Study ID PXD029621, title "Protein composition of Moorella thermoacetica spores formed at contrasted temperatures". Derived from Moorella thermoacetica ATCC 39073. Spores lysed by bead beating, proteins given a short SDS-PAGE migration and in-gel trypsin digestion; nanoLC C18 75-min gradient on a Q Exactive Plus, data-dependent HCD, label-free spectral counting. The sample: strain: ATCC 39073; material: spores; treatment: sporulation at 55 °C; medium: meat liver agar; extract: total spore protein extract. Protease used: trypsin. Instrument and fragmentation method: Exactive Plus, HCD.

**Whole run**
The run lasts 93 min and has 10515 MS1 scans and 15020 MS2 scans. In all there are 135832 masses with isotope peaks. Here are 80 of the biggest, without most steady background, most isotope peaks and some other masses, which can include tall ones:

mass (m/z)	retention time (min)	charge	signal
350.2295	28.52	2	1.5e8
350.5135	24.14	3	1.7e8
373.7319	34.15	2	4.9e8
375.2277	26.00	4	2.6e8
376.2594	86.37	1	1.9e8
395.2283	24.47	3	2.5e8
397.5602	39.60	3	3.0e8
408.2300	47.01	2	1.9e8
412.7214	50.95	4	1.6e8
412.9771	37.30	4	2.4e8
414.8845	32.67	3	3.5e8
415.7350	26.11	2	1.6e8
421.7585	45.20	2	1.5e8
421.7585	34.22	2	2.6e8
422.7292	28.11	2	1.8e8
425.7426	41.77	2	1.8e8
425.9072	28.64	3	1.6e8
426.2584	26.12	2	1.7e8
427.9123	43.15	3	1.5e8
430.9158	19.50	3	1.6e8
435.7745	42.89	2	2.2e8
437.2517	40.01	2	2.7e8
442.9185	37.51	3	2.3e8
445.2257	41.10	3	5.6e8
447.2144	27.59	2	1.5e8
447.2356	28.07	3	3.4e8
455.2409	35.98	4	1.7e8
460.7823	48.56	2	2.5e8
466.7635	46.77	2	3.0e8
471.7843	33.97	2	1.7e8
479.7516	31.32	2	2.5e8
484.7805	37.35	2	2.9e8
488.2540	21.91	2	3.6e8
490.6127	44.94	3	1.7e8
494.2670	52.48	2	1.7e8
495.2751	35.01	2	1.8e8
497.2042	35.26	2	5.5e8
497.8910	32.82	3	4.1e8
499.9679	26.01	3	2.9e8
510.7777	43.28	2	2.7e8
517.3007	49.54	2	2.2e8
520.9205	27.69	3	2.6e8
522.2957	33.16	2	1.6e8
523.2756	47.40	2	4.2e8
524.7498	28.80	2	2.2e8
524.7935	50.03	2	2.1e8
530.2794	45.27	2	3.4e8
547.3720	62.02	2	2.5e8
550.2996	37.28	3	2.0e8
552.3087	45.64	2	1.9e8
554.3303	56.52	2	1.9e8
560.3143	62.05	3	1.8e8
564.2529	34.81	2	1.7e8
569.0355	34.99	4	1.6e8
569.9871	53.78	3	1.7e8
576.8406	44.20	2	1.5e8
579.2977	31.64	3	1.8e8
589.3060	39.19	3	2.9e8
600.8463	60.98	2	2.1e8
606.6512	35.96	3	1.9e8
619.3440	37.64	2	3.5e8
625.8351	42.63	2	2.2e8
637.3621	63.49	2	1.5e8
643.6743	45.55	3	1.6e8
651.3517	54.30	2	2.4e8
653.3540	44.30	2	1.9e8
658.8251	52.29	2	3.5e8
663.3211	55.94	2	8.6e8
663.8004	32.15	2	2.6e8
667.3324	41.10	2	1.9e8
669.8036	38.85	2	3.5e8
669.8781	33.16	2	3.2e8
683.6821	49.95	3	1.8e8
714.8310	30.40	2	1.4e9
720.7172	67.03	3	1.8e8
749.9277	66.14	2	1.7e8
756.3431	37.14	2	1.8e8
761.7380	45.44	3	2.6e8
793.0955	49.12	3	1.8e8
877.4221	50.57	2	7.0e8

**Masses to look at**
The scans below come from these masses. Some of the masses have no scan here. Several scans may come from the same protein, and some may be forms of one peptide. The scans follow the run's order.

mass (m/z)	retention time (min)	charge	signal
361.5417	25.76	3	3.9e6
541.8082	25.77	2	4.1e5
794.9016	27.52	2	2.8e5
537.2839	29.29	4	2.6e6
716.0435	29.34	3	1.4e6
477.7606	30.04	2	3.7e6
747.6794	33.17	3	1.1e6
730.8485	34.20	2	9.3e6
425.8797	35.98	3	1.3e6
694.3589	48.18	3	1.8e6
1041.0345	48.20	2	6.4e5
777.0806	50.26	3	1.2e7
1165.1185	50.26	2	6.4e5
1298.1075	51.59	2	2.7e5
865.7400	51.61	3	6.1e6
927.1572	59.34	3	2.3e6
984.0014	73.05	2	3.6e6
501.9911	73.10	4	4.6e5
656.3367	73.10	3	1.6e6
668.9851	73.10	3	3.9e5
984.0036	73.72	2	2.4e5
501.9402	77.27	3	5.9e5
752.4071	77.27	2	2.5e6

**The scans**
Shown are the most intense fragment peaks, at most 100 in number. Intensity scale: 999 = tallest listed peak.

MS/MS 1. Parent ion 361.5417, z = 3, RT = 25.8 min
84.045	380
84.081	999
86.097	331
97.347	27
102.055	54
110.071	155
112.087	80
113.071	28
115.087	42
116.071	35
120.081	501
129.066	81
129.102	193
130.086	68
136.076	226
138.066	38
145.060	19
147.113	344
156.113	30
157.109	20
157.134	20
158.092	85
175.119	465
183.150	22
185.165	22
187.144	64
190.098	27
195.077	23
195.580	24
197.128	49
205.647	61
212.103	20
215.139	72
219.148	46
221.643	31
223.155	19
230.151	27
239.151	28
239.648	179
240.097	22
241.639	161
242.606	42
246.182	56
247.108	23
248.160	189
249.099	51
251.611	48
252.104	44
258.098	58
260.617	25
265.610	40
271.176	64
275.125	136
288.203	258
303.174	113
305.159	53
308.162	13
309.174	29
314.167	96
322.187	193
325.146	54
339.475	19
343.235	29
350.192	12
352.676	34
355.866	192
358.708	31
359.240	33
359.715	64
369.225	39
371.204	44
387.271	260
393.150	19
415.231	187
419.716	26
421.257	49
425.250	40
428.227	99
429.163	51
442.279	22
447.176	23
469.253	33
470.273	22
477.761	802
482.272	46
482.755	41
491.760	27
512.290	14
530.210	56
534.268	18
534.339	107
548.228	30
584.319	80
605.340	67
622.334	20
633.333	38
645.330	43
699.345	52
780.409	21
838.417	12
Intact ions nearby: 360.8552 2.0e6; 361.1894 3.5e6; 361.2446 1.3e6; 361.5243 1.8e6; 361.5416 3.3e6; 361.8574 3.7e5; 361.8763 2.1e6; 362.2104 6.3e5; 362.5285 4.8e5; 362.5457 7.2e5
Ions assigned:
175.12 → y1
322.19 → y2
421.26 → y3
584.32 → y4
699.35 → y5
428.23 → y6^2
477.76 → y7^2
157.11 → y1-H2O
158.09 → y1-NH3
305.16 → y2-NH3
838.42 → y6-NH3
419.72 → y6-NH3^2
469.25 → y7-NH3^2
482.27 → b4-NH3
241.64 → b4-NH3^2
645.33 → b5-NH3
355.87 → p-NH3^3
371.20 → int. VRD
534.27 → int. VRDY
84.08 → imm(K-NH3)
112.09 → imm(R-NH3)
120.08 → imm(F)
136.08 → imm(Y)
Proposed sequence: KVRDYVFR
Certainty: 0.99

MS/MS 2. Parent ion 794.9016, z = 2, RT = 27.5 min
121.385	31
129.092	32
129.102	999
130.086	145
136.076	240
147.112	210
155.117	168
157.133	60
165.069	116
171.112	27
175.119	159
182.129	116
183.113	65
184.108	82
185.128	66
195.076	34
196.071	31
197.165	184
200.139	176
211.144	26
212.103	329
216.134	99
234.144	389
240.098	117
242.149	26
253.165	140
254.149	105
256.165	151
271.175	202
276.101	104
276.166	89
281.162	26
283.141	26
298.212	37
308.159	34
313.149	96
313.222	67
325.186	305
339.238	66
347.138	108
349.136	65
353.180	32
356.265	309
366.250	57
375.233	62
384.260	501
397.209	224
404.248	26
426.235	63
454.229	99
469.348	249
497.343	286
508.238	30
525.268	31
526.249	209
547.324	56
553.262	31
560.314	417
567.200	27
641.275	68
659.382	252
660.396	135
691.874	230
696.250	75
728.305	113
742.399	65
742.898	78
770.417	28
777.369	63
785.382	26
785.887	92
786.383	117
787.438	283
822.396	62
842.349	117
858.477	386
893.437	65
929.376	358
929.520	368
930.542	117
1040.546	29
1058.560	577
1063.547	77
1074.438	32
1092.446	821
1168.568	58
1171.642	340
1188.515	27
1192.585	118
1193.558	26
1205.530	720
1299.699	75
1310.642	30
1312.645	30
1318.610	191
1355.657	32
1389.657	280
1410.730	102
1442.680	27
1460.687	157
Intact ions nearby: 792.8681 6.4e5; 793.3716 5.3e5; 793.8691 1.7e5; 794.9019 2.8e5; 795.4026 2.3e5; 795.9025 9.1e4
Ions assigned:
147.11 → y1
234.14 → y2
397.21 → y3
526.25 → y4
641.28 → y5
728.31 → y6
842.35 → y7
929.38 → y8
1092.45 → y9
1205.53 → y10
1318.61 → y11
1389.66 → y12
1460.69 → y13
200.14 → b2
271.18 → b3
384.26 → b4
497.34 → b5
1063.55 → b10
1192.59 → b11
1355.66 → b12
1442.68 → b13
129.10 → y1-H2O
130.09 → y1-NH3
216.13 → y2-H2O
508.24 → y4-H2O
1074.44 → y9-H2O
1188.52 → y10-NH3
182.13 → b2-H2O
183.11 → b2-NH3
253.17 → b3-H2O
254.15 → b3-NH3
366.25 → b4-H2O
356.27 → a4
469.35 → a5
785.89 → p-H2O^2
786.38 → p-NH3^2
157.13 → int. AI-CO
185.13 → int. AI
256.17 → int. AAI
298.21 → int. AII
136.08 → imm(Y)
Proposed sequence: KAAIIYSNSDEYSK
Certainty: 0.90

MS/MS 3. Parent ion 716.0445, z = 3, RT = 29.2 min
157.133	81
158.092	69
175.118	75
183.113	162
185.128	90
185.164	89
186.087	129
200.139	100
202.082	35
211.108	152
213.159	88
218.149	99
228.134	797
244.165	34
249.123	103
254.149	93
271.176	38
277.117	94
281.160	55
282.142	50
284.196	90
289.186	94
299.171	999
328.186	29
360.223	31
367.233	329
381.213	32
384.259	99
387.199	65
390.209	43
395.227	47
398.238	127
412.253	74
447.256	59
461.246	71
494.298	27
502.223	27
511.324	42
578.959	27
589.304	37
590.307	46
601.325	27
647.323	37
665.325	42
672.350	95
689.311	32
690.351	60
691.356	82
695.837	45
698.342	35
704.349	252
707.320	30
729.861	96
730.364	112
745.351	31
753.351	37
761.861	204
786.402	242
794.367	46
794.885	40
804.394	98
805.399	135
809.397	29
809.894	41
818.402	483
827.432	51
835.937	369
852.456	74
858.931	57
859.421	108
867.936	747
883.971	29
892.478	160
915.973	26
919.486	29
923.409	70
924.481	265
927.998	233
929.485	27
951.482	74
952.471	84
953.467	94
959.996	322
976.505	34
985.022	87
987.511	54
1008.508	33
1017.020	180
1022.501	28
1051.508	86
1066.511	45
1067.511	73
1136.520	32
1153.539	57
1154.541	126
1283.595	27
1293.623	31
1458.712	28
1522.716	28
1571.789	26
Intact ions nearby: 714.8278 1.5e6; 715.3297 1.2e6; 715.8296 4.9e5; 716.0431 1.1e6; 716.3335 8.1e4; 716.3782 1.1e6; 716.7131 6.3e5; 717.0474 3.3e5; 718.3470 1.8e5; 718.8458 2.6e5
Ions assigned:
218.15 → y2
289.19 → y3
360.22 → y4
447.26 → y5
665.33 → y7
794.37 → y8
923.41 → y9
1051.51 → y10
590.31 → y11^2
647.32 → y13^2
704.35 → y14^2
1522.72 → y15
761.86 → y15^2
818.40 → y16^2
867.94 → y17^2
924.48 → y18^2
960.00 → y19^2
1017.02 → y20^2
228.13 → b2
299.17 → b3
412.25 → b4
511.32 → b5
601.33 → y7-CH4SO
987.51 → y10-CH4SO
672.35 → y14-CH4SO^2
695.84 → y14-NH3^2
1458.71 → y15-CH4SO
729.86 → y15-CH4SO^2
753.35 → y15-NH3^2
786.40 → y16-CH4SO^2
809.40 → y16-H2O^2
809.89 → y16-NH3^2
835.94 → y17-CH4SO^2
858.93 → y17-H2O^2
859.42 → y17-NH3^2
915.97 → y18-NH3^2
928.00 → y19-CH4SO^2
951.48 → y19-NH3^2
985.02 → y20-CH4SO^2
1008.51 → y20-NH3^2
211.11 → b2-NH3
281.16 → b3-H2O
282.14 → b3-NH3
395.23 → b4-NH3
494.30 → b5-NH3
892.48 → b9-H2O
200.14 → a2
271.18 → a3
384.26 → a4
157.13 → int. AI-CO
158.09 → int. NA-CO
185.13 → int. AI
185.16 → int. IV-CO
186.09 → int. NA
213.16 → int. IV
284.20 → int. AIV
328.19 → int. VLD
398.24 → int. NAIV
730.36 → y15-CH4SO^2 isotope
Proposed sequence: INAIVLDNGGKKEEAM(+15.99)SAAAK
Certainty: 0.99
Apparently also in the isolation window: FESNFNTQATNR (2+), giving y1 175.12, b2 277.12, y3 390.21, y4 461.25, y5 589.30, y6 690.35, y7 804.39

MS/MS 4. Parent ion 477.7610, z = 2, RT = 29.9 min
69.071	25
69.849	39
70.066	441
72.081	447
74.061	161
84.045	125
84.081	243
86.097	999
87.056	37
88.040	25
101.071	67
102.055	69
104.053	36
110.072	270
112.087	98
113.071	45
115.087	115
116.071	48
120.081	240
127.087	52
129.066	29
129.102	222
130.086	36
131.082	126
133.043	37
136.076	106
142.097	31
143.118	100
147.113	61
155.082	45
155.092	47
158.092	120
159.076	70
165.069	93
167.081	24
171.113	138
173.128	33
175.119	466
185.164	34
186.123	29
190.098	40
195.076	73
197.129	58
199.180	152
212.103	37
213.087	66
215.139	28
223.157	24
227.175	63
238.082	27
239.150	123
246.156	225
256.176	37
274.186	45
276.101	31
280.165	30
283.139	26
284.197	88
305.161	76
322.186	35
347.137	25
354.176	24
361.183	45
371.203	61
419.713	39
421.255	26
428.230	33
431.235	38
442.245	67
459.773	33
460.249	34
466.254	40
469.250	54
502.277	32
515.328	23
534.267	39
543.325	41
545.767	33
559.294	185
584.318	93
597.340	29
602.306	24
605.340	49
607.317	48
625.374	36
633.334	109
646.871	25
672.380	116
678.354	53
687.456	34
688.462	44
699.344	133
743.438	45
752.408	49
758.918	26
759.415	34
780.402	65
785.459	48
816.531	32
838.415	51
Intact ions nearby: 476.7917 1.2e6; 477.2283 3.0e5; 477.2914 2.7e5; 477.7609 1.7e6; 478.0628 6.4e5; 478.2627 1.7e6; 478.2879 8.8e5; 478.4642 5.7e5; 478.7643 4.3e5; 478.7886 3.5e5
Against scan 1, the neutral mass is about 128.10 Da lighter. Recurring here: that scan's y1, y2, y3, y4, y5 and y6^2.
Ions assigned:
175.12 → y1
322.19 → y2
421.26 → y3
584.32 → y4
699.34 → y5
428.23 → y6^2
256.18 → b2
371.20 → b3
534.27 → b4
633.33 → b5
780.40 → b6
158.09 → y1-NH3
305.16 → y2-NH3
838.42 → y6-NH3
419.71 → y6-NH3^2
239.15 → b2-NH3
354.18 → b3-NH3
605.34 → a5
752.41 → a6
469.25 → p-NH3^2
72.08 → imm(V)
88.04 → imm(D)
112.09 → imm(R-NH3)
120.08 → imm(F)
136.08 → imm(Y)
Proposed sequence: VRDYVFR
Certainty: 0.99
Apparently also in the isolation window: AVILGAGGAAR (2+), giving b2 171.11, y2 246.16, b3 284.20, y5 431.24, y7 559.29, y8 672.38, y9 785.46

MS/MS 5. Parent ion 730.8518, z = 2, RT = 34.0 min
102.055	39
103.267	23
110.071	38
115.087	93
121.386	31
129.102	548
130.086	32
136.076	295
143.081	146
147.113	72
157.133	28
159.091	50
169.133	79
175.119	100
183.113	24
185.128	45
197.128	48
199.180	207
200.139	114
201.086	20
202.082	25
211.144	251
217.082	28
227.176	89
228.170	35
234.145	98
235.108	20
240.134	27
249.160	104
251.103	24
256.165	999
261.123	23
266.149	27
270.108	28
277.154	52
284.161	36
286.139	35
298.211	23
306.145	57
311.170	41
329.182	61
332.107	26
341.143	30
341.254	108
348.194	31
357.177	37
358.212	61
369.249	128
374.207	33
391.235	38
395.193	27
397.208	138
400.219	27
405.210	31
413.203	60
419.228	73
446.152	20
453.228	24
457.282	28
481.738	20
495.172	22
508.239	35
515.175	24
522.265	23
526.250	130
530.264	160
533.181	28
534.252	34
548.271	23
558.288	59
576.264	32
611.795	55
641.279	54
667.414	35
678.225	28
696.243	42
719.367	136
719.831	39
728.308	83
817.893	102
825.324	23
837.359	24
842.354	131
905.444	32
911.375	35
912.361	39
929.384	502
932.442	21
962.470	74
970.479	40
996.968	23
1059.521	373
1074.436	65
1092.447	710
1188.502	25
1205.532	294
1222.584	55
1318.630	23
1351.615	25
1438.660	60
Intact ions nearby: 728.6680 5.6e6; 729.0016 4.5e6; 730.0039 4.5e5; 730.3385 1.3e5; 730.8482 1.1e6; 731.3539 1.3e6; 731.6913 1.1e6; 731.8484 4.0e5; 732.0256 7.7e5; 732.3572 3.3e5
Against scan 2, this peptide measures about 128.10 Da lighter. Shared peaks include that scan's y3, y4, y5, y6, y7, y8, y9 and y10. Moved by the same mass: scan 2's b3 to 143.08 (b2 here), b4 to 256.17 (b3 here), b5 to 369.25 (b4 here).
Ions assigned:
147.11 → y1
234.15 → y2
397.21 → y3
526.25 → y4
641.28 → y5
728.31 → y6
842.35 → y7
929.38 → y8
1092.45 → y9
1205.53 → y10
143.08 → b2
256.17 → b3
369.25 → b4
129.10 → y1-H2O
130.09 → y1-NH3
508.24 → y4-H2O
825.32 → y7-NH3
911.38 → y8-H2O
912.36 → y8-NH3
1074.44 → y9-H2O
1188.50 → y10-NH3
115.09 → a2
228.17 → a3
341.25 → a4
157.13 → int. AI-CO
185.13 → int. AI
199.18 → int. II-CO
202.08 → int. SN
227.18 → int. II
249.16 → int. IY-CO
251.10 → int. YS
277.15 → int. IY
298.21 → int. AII
332.11 → int. SDE
446.15 → int. NSDE
495.17 → int. SDEY
102.06 → imm(E)
136.08 → imm(Y)
Proposed sequence: AAIIYSNSDEYSK
Certainty: 0.99
Apparently also in the isolation window: AKEASAPVSEYPGWGKETER (3+), giving y1 175.12, b2 200.14, b3 329.18, b4 400.22, y3 405.21, y4 534.25, b6 558.29, y6 719.37, y7 905.44, y8 962.47, b10 970.48, y9 1059.52, y10 1222.58, y12 1438.66

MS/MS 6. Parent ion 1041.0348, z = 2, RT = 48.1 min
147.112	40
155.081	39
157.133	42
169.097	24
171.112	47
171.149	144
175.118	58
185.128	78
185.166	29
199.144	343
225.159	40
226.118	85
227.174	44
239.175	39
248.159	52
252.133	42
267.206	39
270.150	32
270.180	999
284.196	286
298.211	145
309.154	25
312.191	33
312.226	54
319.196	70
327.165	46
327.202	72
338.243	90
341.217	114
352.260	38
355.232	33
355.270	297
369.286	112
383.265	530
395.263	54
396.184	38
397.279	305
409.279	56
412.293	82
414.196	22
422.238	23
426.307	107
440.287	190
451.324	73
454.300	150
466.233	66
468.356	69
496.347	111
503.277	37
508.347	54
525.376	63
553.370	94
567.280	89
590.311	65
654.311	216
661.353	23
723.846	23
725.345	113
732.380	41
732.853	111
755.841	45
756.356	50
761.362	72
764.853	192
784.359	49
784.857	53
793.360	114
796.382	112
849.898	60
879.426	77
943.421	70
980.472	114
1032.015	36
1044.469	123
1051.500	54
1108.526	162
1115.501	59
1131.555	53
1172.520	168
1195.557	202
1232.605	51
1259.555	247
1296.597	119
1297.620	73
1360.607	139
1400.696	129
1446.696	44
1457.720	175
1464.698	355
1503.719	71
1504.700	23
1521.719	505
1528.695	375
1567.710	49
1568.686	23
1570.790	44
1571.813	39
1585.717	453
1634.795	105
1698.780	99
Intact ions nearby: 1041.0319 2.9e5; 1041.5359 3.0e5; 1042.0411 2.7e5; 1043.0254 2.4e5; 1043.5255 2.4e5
Ions assigned:
147.11 → y1
248.16 → y2
319.20 → y3
466.23 → y4
567.28 → y5
654.31 → y6
725.35 → y7
796.38 → y8
943.42 → y9
1044.47 → y10
1115.50 → y11
1172.52 → y12
1259.56 → y13
1360.61 → y14
1528.70 → y16
764.85 → y16^2
1585.72 → y17
793.36 → y17^2
1698.78 → y18
849.90 → y18^2
199.14 → b2
270.18 → b3
383.27 → b4
496.35 → b5
553.37 → b6
503.28 → y5-CH4SO
590.31 → y6-CH4SO
661.35 → y7-CH4SO
879.43 → y9-CH4SO
980.47 → y10-CH4SO
1051.50 → y11-CH4SO
1108.53 → y12-CH4SO
1195.56 → y13-CH4SO
1464.70 → y16-CH4SO
732.85 → y16-CH4SO^2
755.84 → y16-H2O^2
1521.72 → y17-CH4SO
1567.71 → y17-H2O
1568.69 → y17-NH3
761.36 → y17-CH4SO^2
784.36 → y17-H2O^2
784.86 → y17-NH3^2
1634.80 → y18-CH4SO
171.15 → a2
355.27 → a4
468.36 → a5
525.38 → a6
1032.02 → p-H2O^2
155.08 → int. GP
157.13 → int. AL-CO
169.10 → int. PA
171.11 → int. VA
185.13 → int. AL
226.12 → int. GPA
227.17 → int. LL
284.20 → int. VAL
298.21 → int. ALL
327.17 → int. GPAT
355.23 → int. ALLG
397.28 → int. VALL
414.20 → int. PATSG
Proposed sequence: VVALLGPATSGATM(+15.99)AASTM(+15.99)ATK
Certainty: 0.99

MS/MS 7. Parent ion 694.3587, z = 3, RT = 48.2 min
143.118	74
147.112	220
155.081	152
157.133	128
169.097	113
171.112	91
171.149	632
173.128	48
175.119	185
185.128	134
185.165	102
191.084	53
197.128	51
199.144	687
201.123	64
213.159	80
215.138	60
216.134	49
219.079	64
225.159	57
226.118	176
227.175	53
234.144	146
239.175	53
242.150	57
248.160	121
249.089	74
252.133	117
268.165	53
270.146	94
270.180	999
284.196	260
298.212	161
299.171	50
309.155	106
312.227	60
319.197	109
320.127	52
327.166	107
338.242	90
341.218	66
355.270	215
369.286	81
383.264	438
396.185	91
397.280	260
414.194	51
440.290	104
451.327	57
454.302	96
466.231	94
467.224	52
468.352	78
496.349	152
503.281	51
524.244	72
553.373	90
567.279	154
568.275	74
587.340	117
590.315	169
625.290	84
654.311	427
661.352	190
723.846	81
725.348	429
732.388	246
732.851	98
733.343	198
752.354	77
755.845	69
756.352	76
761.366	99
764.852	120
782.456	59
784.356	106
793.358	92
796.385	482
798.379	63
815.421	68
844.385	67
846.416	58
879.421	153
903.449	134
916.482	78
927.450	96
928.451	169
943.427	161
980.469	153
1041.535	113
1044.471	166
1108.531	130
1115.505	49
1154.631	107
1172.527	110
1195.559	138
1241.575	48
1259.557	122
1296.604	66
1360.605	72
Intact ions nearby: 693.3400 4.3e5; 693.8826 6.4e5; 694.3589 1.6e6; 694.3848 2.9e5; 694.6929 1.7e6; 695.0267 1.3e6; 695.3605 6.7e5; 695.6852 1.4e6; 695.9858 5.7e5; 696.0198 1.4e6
Same neutral mass as scan 6, in a different charge state and at about the same time. The peaks in common include that scan's y9, y10, y11, y12, y13, y14, y16^2 and y17^2.
Ions assigned:
147.11 → y1
248.16 → y2
319.20 → y3
466.23 → y4
567.28 → y5
654.31 → y6
725.35 → y7
796.39 → y8
943.43 → y9
1044.47 → y10
1115.51 → y11
1172.53 → y12
1259.56 → y13
1360.61 → y14
764.85 → y16^2
793.36 → y17^2
199.14 → b2
270.18 → b3
383.26 → b4
496.35 → b5
553.37 → b6
503.28 → y5-CH4SO
590.32 → y6-CH4SO
661.35 → y7-CH4SO
732.39 → y8-CH4SO
879.42 → y9-CH4SO
980.47 → y10-CH4SO
1108.53 → y12-CH4SO
1195.56 → y13-CH4SO
1296.60 → y14-CH4SO
732.85 → y16-CH4SO^2
755.85 → y16-H2O^2
761.37 → y17-CH4SO^2
784.36 → y17-H2O^2
171.15 → a2
355.27 → a4
468.35 → a5
143.12 → int. VA-CO
155.08 → int. GP
157.13 → int. AL-CO
169.10 → int. PA
171.11 → int. VA
185.13 → int. AL
191.08 → int. M(+15.99)A-CO
219.08 → int. M(+15.99)A
226.12 → int. GPA
227.18 → int. LL
249.09 → int. TM(+15.99)
252.13 → int. PAT-H2O
268.17 → int. LGP
270.15 → int. PAT
284.20 → int. VAL
298.21 → int. ALL
320.13 → int. ATM(+15.99)
327.17 → int. GPAT
397.28 → int. VALL
414.19 → int. PATSG
756.35 → y16-H2O^2 isotope
Proposed sequence: VVALLGPATSGATM(+15.99)AASTM(+15.99)ATK
Certainty: 0.99

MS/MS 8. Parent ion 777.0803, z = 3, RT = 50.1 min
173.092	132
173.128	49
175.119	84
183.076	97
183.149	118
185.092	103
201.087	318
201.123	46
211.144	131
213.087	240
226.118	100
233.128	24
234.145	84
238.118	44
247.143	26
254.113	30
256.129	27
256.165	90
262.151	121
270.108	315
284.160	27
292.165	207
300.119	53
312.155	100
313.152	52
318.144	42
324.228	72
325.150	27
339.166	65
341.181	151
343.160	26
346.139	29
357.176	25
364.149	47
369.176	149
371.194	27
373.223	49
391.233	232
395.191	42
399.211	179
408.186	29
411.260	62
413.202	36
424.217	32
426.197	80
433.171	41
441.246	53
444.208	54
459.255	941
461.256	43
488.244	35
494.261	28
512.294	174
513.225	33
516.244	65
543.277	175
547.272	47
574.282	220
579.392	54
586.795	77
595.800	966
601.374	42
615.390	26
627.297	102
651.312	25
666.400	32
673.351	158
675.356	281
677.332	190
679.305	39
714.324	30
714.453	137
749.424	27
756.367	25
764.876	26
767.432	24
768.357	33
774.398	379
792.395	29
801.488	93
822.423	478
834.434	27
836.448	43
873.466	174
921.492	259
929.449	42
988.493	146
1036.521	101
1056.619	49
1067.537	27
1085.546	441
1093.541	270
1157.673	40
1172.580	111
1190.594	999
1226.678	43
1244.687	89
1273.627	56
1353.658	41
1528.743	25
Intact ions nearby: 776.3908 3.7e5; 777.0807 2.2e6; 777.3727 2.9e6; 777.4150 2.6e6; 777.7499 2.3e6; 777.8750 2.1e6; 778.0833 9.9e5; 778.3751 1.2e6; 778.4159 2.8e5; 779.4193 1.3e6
Ions assigned:
234.15 → y2
459.26 → y4
574.28 → y5
673.35 → y6
774.40 → y7
873.47 → y8
988.49 → y9
1085.55 → y10
543.28 → y10^2
1172.58 → y11
586.80 → y11^2
1273.63 → y12
1528.74 → y15
764.88 → y15^2
292.17 → b2
391.23 → b3
601.37 → b5
714.45 → b6
801.49 → b7
1244.69 → b12
173.09 → y3-NH3^2
441.25 → y4-H2O
1067.54 → y10-H2O
756.37 → y15-NH3^2
373.22 → b3-H2O
1226.68 → b12-H2O
238.12 → int. PSA-H2O
256.13 → int. PSA
300.12 → int. SPD
312.16 → int. PDV
313.15 → int. PQS
324.23 → int. PII
343.16 → int. SPSA
357.18 → int. PSAT
411.26 → int. PIIS
413.20 → int. PDVT
444.21 → int. PSATS
627.30 → int. PDVTVD
Proposed sequence: YKVPIISPSATSPDVTVDPQSK
Certainty: 0.99

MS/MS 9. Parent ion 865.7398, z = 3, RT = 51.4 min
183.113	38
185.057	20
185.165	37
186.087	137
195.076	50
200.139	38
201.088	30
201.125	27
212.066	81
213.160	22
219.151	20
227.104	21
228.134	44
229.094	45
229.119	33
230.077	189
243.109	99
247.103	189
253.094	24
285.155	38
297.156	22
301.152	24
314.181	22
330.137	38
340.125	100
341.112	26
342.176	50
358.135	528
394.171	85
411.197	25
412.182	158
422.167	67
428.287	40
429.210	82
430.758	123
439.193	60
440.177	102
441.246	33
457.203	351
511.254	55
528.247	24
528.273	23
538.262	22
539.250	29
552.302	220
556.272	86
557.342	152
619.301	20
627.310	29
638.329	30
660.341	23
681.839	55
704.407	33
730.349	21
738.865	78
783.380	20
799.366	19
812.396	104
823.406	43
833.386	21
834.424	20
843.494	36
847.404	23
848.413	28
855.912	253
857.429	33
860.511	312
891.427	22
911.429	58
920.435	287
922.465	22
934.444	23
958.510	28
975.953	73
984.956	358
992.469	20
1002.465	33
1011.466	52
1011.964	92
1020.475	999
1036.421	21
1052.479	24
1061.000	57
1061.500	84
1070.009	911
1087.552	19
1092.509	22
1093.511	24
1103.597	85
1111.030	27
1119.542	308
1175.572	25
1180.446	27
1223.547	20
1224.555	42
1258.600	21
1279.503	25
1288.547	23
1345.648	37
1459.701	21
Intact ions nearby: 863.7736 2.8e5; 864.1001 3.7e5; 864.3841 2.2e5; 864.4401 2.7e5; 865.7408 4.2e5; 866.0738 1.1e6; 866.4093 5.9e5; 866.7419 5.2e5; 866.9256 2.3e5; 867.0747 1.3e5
Ions assigned:
557.34 → y5
860.51 → y7
430.76 → y7^2
1103.60 → y9
552.30 → y9^2
638.33 → y11^2
681.84 → y12^2
738.87 → y13^2
812.40 → y14^2
855.91 → y15^2
920.44 → y16^2
984.96 → y17^2
1020.48 → y18^2
1070.01 → y19^2
1119.54 → y20^2
230.08 → b3
358.14 → b4
457.20 → b5
556.27 → b6
627.31 → b7
958.51 → y8-NH3
1345.65 → y12-NH3
1459.70 → y13-NH3
730.35 → y13-NH3^2
847.40 → y15-NH3^2
911.43 → y16-H2O^2
975.95 → y17-H2O^2
1011.47 → y18-H2O^2
1011.96 → y18-NH3^2
1061.00 → y19-H2O^2
1061.50 → y19-NH3^2
1111.03 → y20-NH3^2
212.07 → b3-H2O
340.13 → b4-H2O
341.11 → b4-NH3
439.19 → b5-H2O
440.18 → b5-NH3
538.26 → b6-H2O
539.25 → b6-NH3
429.21 → a5
186.09 → int. GQ
200.14 → int. QV-CO
201.09 → int. AE
228.13 → int. QV
243.11 → int. GGQ
285.16 → int. GQV
342.18 → int. GGQV
Proposed sequence: DGGQVVAEESFNSGDQDFRPALTR
Certainty: 0.99

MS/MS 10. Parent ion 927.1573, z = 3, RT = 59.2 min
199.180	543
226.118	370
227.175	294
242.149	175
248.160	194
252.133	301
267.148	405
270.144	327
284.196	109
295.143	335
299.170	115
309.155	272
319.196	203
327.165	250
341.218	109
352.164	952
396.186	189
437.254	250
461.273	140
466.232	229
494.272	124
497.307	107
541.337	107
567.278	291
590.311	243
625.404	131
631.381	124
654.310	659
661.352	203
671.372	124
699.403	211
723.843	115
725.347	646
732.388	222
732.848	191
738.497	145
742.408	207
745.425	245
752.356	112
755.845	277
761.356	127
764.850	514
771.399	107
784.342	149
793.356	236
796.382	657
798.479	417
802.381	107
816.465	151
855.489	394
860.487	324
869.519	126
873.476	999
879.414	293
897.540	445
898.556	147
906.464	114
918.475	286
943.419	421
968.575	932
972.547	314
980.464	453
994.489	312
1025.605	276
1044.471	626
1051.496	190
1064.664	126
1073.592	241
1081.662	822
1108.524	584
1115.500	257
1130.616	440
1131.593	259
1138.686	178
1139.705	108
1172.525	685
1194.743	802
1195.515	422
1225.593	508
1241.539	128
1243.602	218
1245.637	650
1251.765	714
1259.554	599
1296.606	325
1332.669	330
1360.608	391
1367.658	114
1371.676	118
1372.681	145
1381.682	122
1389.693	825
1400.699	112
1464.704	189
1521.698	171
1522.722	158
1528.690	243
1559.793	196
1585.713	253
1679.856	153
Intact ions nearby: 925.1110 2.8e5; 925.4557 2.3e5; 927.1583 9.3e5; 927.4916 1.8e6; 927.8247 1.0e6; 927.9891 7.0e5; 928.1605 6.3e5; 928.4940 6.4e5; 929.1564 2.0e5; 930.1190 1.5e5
Against scan 6, this peptide measures about 698.40 Da heavier. Recurring here: that scan's y11, y12, y13, y14, y16, y16^2, y17 and y17^2. Shifted by that mass: scan 6's b2 to 897.54 (b8 here), b3 to 968.58 (b9 here), b4 to 1081.66 (b10 here), b5 to 1194.74 (b11 here), b6 to 1251.77 (b12 here).
Ions assigned:
248.16 → y2
319.20 → y3
466.23 → y4
567.28 → y5
654.31 → y6
725.35 → y7
796.38 → y8
943.42 → y9
1044.47 → y10
1115.50 → y11
1172.53 → y12
1259.55 → y13
1360.61 → y14
1528.69 → y16
764.85 → y16^2
1585.71 → y17
793.36 → y17^2
227.18 → b2
699.40 → b6
798.48 → b7
897.54 → b8
968.58 → b9
1081.66 → b10
541.34 → b10^2
1194.74 → b11
1251.77 → b12
590.31 → y6-CH4SO
661.35 → y7-CH4SO
732.39 → y8-CH4SO
980.46 → y10-CH4SO
1108.52 → y12-CH4SO
1241.54 → y13-H2O
1296.61 → y14-CH4SO
1464.70 → y16-CH4SO
732.85 → y16-CH4SO^2
755.85 → y16-H2O^2
199.18 → a2
226.12 → int. GPA
252.13 → int. PAT-H2O
270.14 → int. PAT
284.20 → int. VAL
327.17 → int. GPAT
Proposed sequence: LITENKVVALLGPATSGATM(+15.99)AASTM(+15.99)ATK
Certainty: 0.99

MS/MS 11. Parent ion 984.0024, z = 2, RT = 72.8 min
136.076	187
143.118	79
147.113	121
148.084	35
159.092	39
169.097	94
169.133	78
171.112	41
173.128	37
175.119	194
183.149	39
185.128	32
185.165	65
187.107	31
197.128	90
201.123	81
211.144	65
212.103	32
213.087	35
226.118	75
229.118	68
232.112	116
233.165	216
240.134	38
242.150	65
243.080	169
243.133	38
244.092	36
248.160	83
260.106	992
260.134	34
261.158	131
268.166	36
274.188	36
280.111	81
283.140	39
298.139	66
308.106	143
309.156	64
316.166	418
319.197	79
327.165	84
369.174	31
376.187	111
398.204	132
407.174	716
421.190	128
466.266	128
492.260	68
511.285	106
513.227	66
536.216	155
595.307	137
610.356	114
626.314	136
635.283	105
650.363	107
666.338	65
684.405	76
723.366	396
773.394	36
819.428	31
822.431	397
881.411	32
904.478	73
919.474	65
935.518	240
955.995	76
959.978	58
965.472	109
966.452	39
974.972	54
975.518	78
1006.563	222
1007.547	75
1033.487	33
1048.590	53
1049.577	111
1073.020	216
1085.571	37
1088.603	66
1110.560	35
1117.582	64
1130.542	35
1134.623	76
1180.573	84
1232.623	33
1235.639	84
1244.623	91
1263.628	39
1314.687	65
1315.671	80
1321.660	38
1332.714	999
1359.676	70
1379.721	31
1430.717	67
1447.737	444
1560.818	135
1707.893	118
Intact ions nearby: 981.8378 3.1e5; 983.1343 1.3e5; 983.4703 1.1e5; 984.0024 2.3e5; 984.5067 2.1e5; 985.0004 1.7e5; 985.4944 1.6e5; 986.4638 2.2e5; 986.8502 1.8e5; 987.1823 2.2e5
Ions assigned:
147.11 → y1
248.16 → y2
319.20 → y3
466.27 → y4
595.31 → y5
666.34 → y6
723.37 → y7
822.43 → y8
935.52 → y9
1006.56 → y10
1134.62 → y11
1332.71 → y13
1447.74 → y14
1560.82 → y15
1707.89 → y16
260.11 → b2
407.17 → b3
635.28 → b5
1244.62 → b11
1117.58 → y11-NH3
1430.72 → y14-NH3
232.11 → a2
185.13 → int. AI
201.12 → int. ID-CO
213.09 → int. DP
229.12 → int. ID
233.17 → int. FI-CO
261.16 → int. FI
280.11 → int. C(+57.02)F-CO
308.11 → int. C(+57.02)F
309.16 → int. PTQ-H2O
327.17 → int. PTQ
376.19 → int. FID
398.20 → int. PTQA
421.19 → int. C(+57.02)FI
511.29 → int. PTQAI
536.22 → int. C(+57.02)FID
610.36 → int. PTQAIV
Proposed sequence: VC(+57.02)FIDPTQAIVGAEFATK
Certainty: 0.99

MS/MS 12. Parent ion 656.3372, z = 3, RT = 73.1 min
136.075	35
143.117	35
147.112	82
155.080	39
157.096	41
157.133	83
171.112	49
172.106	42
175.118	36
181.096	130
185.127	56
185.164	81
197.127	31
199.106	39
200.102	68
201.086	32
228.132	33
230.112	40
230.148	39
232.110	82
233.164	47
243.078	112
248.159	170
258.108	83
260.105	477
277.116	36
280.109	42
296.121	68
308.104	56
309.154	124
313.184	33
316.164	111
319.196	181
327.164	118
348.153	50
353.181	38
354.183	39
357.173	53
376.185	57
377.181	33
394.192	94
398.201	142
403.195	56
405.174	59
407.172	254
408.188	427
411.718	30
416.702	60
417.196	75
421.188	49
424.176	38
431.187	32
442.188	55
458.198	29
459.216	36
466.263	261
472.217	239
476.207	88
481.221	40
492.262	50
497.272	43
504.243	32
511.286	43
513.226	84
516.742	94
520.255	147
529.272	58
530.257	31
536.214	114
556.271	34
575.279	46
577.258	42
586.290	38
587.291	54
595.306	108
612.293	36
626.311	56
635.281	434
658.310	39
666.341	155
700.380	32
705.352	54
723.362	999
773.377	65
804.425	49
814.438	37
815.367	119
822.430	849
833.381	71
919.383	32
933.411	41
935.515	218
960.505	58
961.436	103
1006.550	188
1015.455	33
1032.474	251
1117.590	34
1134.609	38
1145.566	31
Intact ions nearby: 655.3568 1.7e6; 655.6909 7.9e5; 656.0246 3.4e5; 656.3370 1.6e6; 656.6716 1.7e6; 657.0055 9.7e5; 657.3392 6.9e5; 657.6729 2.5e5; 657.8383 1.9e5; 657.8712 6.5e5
The same neutral mass as scan 11, at another charge and at about the same time. Shared peaks include scan 11's y4, y5, y6, y7, y8, y9, y10 and y11.
Ions assigned:
147.11 → y1
248.16 → y2
319.20 → y3
466.26 → y4
595.31 → y5
666.34 → y6
723.36 → y7
822.43 → y8
411.72 → y8^2
935.52 → y9
1006.55 → y10
1134.61 → y11
260.11 → b2
407.17 → b3
520.26 → b4
635.28 → b5
833.38 → b7
961.44 → b8
1032.47 → b9
1145.57 → b10
230.15 → y2-H2O
705.35 → y7-H2O
353.18 → y7-H2O^2
804.43 → y8-H2O
1117.59 → y11-NH3
815.37 → b7-H2O
1015.46 → b9-NH3
232.11 → a2
492.26 → a4
157.10 → int. VG
157.13 → int. AI-CO
171.11 → int. PT-CO
172.11 → int. QA-CO
181.10 → int. PT-H2O
185.13 → int. AI
199.11 → int. PT
200.10 → int. QA
201.09 → int. AE
228.13 → int. VGA
230.11 → int. TQ
258.11 → int. GAE
277.12 → int. EF
280.11 → int. C(+57.02)F-CO
308.10 → int. C(+57.02)F
309.15 → int. PTQ-H2O
313.18 → int. QAI
327.16 → int. PTQ
348.15 → int. AEF
357.17 → int. VGAE
376.19 → int. FID
398.20 → int. PTQA
405.17 → int. GAEF
421.19 → int. C(+57.02)FI
442.19 → int. DPTQ
511.29 → int. PTQAI
536.21 → int. C(+57.02)FID
Proposed sequence: VC(+57.02)FIDPTQAIVGAEFATK
Certainty: 0.99

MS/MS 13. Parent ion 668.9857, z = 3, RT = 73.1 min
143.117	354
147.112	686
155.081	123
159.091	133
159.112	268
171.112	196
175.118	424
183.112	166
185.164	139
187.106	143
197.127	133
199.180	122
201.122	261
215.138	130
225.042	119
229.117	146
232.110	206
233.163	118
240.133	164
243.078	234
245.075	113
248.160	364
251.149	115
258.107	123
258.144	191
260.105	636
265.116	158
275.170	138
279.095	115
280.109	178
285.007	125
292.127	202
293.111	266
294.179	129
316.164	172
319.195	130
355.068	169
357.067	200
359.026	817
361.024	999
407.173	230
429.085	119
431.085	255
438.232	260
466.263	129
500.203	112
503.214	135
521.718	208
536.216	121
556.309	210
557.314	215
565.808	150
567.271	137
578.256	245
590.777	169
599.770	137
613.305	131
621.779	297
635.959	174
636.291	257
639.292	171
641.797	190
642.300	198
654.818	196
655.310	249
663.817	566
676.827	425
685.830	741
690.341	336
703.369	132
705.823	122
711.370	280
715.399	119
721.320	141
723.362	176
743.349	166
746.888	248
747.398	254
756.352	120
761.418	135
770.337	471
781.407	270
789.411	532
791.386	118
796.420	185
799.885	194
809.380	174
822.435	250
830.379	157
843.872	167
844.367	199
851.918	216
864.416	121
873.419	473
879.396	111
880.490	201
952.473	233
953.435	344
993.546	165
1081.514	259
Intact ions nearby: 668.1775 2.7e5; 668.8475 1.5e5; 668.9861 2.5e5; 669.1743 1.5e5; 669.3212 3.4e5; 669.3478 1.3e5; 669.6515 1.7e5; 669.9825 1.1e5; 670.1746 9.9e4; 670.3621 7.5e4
Relative to scan 11, this peptide measures about 37.95 Da heavier. Shared peaks include that scan's b2, b3, y1, y2, y3, y4, y7 and y8.
Ions assigned:
147.11 → y1
248.16 → y2
319.20 → y3
466.26 → y4
723.36 → y7
822.44 → y8
743.35 → y14^2
799.89 → y15^2
873.42 → y16^2
953.44 → y17^2
635.96 → y17^3
260.11 → b2
407.17 → b3
864.42 → y16-H2O^2
232.11 → a2
636.29 → y17^3 isotope
Proposed sequence: VC(+57.02)FIDPTQAIVGAEFATK with a calcium ion in place of two protons (+37.947 Da) (unlocalised)
Certainty: 0.90

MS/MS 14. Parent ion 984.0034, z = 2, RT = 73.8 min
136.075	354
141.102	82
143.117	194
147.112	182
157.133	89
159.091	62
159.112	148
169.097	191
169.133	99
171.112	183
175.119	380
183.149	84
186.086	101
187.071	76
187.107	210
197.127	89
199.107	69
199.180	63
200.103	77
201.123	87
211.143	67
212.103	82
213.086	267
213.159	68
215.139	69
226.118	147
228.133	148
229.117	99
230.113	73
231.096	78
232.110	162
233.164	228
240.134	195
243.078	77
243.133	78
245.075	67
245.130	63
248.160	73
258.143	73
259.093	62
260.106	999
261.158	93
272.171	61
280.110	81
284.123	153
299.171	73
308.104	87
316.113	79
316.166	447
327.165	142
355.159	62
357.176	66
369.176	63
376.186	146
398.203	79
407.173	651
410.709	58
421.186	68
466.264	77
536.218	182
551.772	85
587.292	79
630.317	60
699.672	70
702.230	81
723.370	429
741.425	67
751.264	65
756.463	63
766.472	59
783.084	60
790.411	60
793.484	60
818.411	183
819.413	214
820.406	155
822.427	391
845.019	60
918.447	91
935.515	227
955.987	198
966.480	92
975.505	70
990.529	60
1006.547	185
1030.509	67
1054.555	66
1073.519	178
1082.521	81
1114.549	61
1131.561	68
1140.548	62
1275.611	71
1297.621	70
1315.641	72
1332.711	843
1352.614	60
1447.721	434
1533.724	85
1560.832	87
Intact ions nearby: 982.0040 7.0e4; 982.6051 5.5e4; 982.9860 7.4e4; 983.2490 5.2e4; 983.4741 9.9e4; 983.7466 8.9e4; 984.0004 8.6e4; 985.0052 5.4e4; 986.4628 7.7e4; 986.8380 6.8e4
The same precursor as scan 11. The peaks in common include scan 11's y2, y4, y7, y8, y9, y10, y13 and y15.
Ions assigned:
147.11 → y1
248.16 → y2
466.26 → y4
723.37 → y7
822.43 → y8
935.52 → y9
1006.55 → y10
1332.71 → y13
1560.83 → y15
260.11 → b2
407.17 → b3
232.11 → a2
228.13 → int. VGA
327.17 → int. PTQ
357.18 → int. VGAE
376.19 → int. FID
398.20 → int. PTQA
421.19 → int. C(+57.02)FI
536.22 → int. C(+57.02)FID
Proposed sequence: VC(+57.02)FIDPTQAIVGAEFATK
Certainty: 0.99

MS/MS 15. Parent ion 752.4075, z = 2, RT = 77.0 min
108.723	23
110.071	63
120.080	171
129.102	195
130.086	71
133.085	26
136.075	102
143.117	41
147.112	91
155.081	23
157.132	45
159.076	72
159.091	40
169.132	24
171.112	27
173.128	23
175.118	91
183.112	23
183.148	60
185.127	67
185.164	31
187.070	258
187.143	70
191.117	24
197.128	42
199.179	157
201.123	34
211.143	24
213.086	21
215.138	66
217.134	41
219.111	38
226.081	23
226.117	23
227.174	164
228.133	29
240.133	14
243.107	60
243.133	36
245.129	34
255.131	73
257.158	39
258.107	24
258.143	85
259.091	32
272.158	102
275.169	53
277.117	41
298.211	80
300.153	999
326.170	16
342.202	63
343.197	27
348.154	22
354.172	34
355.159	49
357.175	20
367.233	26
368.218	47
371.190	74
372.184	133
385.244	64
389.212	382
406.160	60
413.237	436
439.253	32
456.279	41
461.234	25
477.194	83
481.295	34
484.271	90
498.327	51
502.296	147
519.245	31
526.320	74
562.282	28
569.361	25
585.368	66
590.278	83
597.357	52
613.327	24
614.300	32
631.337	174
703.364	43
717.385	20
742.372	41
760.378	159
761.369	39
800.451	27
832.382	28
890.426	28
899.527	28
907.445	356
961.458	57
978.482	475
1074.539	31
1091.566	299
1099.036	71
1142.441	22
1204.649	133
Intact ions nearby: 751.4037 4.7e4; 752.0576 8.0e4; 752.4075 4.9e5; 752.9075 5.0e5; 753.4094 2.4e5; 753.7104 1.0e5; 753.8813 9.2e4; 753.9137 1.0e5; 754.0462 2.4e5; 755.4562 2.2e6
Ions assigned:
147.11 → y1
275.17 → y2
389.21 → y3
502.30 → y4
631.34 → y5
760.38 → y6
907.45 → y7
978.48 → y8
1091.57 → y9
1204.65 → y10
187.07 → b2
300.15 → b3
413.24 → b4
526.32 → b5
597.36 → b6
129.10 → y1-H2O
130.09 → y1-NH3
257.16 → y2-H2O
258.14 → y2-NH3
372.18 → y3-NH3
613.33 → y5-H2O
742.37 → y6-H2O
890.43 → y7-NH3
961.46 → y8-NH3
1074.54 → y9-NH3
159.08 → a2
272.16 → a3
385.24 → a4
498.33 → a5
569.36 → a6
157.13 → int. AI-CO
185.13 → int. AI
191.12 → int. AF-CO
199.18 → int. IL-CO
215.14 → int. EI-CO
219.11 → int. AF
227.17 → int. IL
228.13 → int. IN
243.11 → int. NQ
243.13 → int. EI
259.09 → int. EE
277.12 → int. FE
298.21 → int. AIL
348.15 → int. AFE
357.18 → int. EIN
406.16 → int. FEE
461.23 → int. LAFE
477.19 → int. AFEE
519.25 → int. FEEI
120.08 → imm(F)
Proposed sequence: DAILLAFEEINQK
Certainty: 0.99

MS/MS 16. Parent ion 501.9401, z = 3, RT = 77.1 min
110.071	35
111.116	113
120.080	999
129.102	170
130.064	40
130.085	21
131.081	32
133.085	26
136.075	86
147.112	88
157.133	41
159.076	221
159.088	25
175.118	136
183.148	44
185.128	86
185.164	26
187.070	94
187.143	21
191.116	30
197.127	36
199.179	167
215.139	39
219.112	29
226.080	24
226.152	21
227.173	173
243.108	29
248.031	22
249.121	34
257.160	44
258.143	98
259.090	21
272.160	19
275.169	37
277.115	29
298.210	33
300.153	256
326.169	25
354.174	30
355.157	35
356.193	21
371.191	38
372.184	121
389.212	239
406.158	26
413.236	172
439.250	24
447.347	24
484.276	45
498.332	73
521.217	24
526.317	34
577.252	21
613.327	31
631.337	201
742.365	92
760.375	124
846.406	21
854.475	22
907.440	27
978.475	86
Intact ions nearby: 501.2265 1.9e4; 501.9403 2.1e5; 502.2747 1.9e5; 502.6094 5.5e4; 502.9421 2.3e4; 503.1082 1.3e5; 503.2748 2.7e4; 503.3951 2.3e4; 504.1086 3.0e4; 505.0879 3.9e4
Same neutral mass as scan 15, in a different charge state and at about the same time. Shared peaks include that scan's b5, y1, y2, y3, y5, y6, y7 and y8.
Ions assigned:
147.11 → y1
275.17 → y2
389.21 → y3
631.34 → y5
760.38 → y6
907.44 → y7
978.48 → y8
187.07 → b2
300.15 → b3
413.24 → b4
526.32 → b5
129.10 → y1-H2O
130.09 → y1-NH3
257.16 → y2-H2O
258.14 → y2-NH3
372.18 → y3-NH3
613.33 → y5-H2O
742.37 → y6-H2O
159.08 → a2
272.16 → a3
157.13 → int. AI-CO
185.13 → int. AI
191.12 → int. AF-CO
199.18 → int. IL-CO
219.11 → int. AF
227.17 → int. IL
243.11 → int. NQ
249.12 → int. FE-CO
259.09 → int. EE
277.12 → int. FE
298.21 → int. AIL
356.19 → int. INQ
406.16 → int. FEE
120.08 → imm(F)
Proposed sequence: DAILLAFEEINQK
Certainty: 0.99

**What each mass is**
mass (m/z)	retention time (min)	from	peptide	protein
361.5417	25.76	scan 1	KVRDYVFR	Amino acid/amide ABC transporter substrate-binding protein, HAAT family (Q2RFK5)
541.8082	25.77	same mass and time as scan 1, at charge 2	KVRDYVFR	Amino acid/amide ABC transporter substrate-binding protein, HAAT family (Q2RFK5)
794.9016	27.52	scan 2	KAAIIYSNSDEYSK	Amino acid/amide ABC transporter substrate-binding protein, HAAT family (Q2RFK5)
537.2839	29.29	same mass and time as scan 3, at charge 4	INAIVLDNGGKKEEAM(+15.99)SAAAK	Amino acid/amide ABC transporter substrate-binding protein, HAAT family (Q2RFK5)
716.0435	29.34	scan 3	INAIVLDNGGKKEEAM(+15.99)SAAAK	Amino acid/amide ABC transporter substrate-binding protein, HAAT family (Q2RFK5)
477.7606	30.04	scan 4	VRDYVFR	Amino acid/amide ABC transporter substrate-binding protein, HAAT family (Q2RFK5)
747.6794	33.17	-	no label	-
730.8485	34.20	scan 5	AAIIYSNSDEYSK	Amino acid/amide ABC transporter substrate-binding protein, HAAT family (Q2RFK5)
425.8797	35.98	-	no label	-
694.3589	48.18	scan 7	VVALLGPATSGATM(+15.99)AASTM(+15.99)ATK	Amino acid/amide ABC transporter substrate-binding protein, HAAT family (Q2RFK5)
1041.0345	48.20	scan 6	VVALLGPATSGATM(+15.99)AASTM(+15.99)ATK	Amino acid/amide ABC transporter substrate-binding protein, HAAT family (Q2RFK5)
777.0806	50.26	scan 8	YKVPIISPSATSPDVTVDPQSK	Amino acid/amide ABC transporter substrate-binding protein, HAAT family (Q2RFK5)
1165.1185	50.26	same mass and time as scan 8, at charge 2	YKVPIISPSATSPDVTVDPQSK	Amino acid/amide ABC transporter substrate-binding protein, HAAT family (Q2RFK5)
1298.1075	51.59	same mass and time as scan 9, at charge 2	DGGQVVAEESFNSGDQDFRPALTR	Amino acid/amide ABC transporter substrate-binding protein, HAAT family (Q2RFK5)
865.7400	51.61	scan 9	DGGQVVAEESFNSGDQDFRPALTR	Amino acid/amide ABC transporter substrate-binding protein, HAAT family (Q2RFK5)
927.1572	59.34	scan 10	LITENKVVALLGPATSGATM(+15.99)AASTM(+15.99)ATK	Amino acid/amide ABC transporter substrate-binding protein, HAAT family (Q2RFK5)
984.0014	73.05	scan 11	VC(+57.02)FIDPTQAIVGAEFATK	Amino acid/amide ABC transporter substrate-binding protein, HAAT family (Q2RFK5)
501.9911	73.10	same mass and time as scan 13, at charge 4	VC(+57.02)FIDPTQAIVGAEFATK and a calcium ion in place of two protons (+37.947 Da), position not fixed by the fragments	Amino acid/amide ABC transporter substrate-binding protein, HAAT family (Q2RFK5)
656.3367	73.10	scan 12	VC(+57.02)FIDPTQAIVGAEFATK	Amino acid/amide ABC transporter substrate-binding protein, HAAT family (Q2RFK5)
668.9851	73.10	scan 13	VC(+57.02)FIDPTQAIVGAEFATK and a calcium ion in place of two protons (+37.947 Da), position not fixed by the fragments	Amino acid/amide ABC transporter substrate-binding protein, HAAT family (Q2RFK5)
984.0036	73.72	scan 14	VC(+57.02)FIDPTQAIVGAEFATK	Amino acid/amide ABC transporter substrate-binding protein, HAAT family (Q2RFK5)
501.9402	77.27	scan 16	DAILLAFEEINQK	Amino acid/amide ABC transporter substrate-binding protein, HAAT family (Q2RFK5)
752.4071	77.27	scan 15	DAILLAFEEINQK	Amino acid/amide ABC transporter substrate-binding protein, HAAT family (Q2RFK5)

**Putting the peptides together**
- Scans 1, 2, 3, 4, 5, 6, 7, 8, 9, 10, 11, 12, 13, 14, 15 and 16: 11 peptides of Amino acid/amide ABC transporter substrate-binding protein, HAAT family (Moth_2502, Q2RFK5). These scans cover residues 63-75, 84-180, 186-199 and 212-235 of its 399 residues.